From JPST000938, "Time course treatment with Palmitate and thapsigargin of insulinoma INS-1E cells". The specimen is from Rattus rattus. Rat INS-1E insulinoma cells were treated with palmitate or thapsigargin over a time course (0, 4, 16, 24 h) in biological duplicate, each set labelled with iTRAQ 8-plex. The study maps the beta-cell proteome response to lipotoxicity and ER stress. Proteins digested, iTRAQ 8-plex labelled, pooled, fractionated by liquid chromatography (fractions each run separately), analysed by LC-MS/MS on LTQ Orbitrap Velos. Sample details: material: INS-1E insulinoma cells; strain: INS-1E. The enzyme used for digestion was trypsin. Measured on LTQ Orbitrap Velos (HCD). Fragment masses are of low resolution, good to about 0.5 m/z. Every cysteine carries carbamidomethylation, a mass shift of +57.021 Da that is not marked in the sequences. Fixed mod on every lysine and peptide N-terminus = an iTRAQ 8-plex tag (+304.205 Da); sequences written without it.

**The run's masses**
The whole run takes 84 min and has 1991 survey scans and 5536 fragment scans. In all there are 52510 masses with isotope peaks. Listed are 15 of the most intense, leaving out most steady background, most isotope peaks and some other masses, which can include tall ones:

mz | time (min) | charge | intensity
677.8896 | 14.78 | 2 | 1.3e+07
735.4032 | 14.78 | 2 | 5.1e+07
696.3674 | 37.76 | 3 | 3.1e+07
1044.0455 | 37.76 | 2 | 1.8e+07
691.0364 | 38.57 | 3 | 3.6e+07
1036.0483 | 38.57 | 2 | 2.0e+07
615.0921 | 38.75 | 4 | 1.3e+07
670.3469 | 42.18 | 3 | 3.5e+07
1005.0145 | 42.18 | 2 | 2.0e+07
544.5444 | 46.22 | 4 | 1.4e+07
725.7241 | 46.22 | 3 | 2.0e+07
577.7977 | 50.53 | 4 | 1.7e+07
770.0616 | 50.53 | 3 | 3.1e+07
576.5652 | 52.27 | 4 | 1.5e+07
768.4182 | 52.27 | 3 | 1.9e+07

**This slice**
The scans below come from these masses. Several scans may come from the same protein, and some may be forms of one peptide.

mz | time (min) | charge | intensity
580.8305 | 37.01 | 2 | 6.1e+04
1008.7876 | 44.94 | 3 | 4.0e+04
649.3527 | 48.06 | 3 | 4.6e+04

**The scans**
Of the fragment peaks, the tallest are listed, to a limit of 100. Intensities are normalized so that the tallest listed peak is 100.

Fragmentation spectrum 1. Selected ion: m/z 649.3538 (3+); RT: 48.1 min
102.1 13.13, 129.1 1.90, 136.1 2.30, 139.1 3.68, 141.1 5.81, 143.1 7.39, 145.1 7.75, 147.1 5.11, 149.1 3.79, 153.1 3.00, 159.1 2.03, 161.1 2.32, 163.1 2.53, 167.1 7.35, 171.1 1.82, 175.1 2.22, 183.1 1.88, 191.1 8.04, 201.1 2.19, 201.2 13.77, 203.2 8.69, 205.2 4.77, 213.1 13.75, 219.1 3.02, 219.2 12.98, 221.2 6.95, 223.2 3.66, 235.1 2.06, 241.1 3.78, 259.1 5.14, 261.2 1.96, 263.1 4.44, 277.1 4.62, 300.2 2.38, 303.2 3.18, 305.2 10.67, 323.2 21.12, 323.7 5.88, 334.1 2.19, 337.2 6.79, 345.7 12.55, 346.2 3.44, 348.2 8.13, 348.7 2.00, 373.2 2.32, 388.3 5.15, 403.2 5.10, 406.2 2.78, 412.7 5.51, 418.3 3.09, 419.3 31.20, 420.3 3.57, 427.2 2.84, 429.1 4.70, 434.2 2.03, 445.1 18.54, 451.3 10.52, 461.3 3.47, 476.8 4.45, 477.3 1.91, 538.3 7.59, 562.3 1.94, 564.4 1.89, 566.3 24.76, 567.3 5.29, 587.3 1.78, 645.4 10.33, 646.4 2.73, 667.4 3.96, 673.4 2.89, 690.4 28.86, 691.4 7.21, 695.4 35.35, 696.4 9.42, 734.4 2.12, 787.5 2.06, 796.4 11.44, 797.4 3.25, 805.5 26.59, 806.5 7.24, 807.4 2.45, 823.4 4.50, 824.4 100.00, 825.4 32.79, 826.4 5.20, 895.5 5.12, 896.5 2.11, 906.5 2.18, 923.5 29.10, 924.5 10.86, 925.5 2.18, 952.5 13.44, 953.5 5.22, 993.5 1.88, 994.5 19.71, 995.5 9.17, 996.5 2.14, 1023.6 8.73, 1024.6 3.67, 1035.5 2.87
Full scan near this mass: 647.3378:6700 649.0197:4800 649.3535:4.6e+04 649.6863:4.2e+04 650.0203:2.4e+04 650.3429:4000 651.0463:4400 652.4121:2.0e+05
Top candidate: DQM(+15.99)EAVRTMLK
Match confidence: strong, 85%
Other candidates: something unlisted - very weak, 15%
Annotated peaks: y3^2+ or b3^2+ 348.2; y1-NH3 434.2; y1 451.3; y5^2+ 476.8; y2 564.4; a3 667.4; b3 or y3 695.4; y4 or a4 796.4; b4 824.4; b4 13C 825.4; b5 895.5; b5 13C 896.5; y5 952.5; y5 13C 953.5; b6 994.5; b6 13C 995.5

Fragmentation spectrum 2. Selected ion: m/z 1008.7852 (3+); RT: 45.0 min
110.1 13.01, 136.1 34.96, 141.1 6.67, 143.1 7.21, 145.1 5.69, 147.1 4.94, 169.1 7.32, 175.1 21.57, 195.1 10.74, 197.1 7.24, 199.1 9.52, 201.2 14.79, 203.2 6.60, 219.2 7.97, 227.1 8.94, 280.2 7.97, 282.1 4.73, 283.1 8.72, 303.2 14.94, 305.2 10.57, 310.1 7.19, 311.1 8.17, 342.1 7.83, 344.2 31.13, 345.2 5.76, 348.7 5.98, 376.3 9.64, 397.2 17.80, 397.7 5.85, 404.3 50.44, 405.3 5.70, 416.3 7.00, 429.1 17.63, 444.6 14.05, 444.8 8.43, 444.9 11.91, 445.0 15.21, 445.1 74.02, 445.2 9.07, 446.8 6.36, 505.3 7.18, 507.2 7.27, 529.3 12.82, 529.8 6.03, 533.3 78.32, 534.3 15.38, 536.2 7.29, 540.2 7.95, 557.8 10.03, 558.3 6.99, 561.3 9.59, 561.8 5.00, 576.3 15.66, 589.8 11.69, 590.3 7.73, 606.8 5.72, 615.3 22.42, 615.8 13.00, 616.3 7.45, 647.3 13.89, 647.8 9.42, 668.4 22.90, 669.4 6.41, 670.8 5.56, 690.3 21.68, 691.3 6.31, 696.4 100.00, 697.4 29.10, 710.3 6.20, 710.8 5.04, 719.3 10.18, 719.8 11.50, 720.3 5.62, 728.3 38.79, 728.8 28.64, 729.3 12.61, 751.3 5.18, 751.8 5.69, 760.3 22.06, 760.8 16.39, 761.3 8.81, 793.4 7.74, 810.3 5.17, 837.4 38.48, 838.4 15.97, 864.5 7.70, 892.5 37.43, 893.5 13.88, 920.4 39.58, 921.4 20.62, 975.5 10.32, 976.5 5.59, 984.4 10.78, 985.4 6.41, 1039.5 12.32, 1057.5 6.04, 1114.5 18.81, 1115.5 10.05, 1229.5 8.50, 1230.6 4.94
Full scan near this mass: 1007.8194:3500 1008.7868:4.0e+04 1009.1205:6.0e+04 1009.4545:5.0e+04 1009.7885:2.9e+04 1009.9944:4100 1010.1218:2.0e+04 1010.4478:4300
Top candidate: not identified

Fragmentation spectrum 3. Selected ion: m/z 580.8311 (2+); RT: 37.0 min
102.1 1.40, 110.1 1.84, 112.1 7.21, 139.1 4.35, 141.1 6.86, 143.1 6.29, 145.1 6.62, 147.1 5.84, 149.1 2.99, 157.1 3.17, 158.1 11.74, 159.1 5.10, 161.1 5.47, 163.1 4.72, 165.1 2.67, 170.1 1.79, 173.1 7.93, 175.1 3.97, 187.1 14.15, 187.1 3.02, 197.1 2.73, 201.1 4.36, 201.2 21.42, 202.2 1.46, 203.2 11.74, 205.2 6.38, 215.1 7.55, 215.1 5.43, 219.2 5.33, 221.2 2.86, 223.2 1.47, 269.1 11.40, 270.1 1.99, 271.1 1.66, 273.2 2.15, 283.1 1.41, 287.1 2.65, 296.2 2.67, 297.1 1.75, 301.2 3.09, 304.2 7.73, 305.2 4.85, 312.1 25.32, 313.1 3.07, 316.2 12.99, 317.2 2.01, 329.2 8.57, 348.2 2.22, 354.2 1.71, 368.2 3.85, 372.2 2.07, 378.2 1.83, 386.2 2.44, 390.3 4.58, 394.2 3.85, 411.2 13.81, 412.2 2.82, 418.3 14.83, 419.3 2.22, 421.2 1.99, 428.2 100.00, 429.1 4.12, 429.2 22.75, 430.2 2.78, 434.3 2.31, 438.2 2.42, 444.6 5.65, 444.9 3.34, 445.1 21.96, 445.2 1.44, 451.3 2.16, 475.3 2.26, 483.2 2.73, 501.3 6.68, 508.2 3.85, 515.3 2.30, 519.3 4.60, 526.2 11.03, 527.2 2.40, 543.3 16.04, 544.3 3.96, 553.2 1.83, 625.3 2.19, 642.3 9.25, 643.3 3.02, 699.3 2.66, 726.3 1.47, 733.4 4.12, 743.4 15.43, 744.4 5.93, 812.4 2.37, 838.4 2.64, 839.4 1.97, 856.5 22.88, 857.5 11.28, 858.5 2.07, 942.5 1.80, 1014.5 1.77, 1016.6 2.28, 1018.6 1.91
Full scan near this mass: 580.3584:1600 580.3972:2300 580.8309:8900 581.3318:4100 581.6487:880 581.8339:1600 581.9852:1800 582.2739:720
Top candidate: LVENPER
Match confidence: very weak, 25%
Other candidates: IDPINER - very weak, 20%; LEVNPER - very weak, 10%; something unlisted - weak, 45%
Another sequence also explains some of the peaks.
Annotated peaks (best match): y1-H2O 157.1; y1-NH3 158.1; y1 175.1; y2-NH3 287.1; y2 304.2; a1 390.3; b1 418.3; b1 13C 419.3; y4 515.3; y6 743.4; y6 13C 744.4

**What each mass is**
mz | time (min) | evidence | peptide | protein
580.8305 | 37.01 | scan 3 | LVENPER (only a guess) | -
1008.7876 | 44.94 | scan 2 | not assigned | -
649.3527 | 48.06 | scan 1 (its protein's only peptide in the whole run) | DQM(+15.99)EAVRTMLK | Dpp6 (rests on one peptide)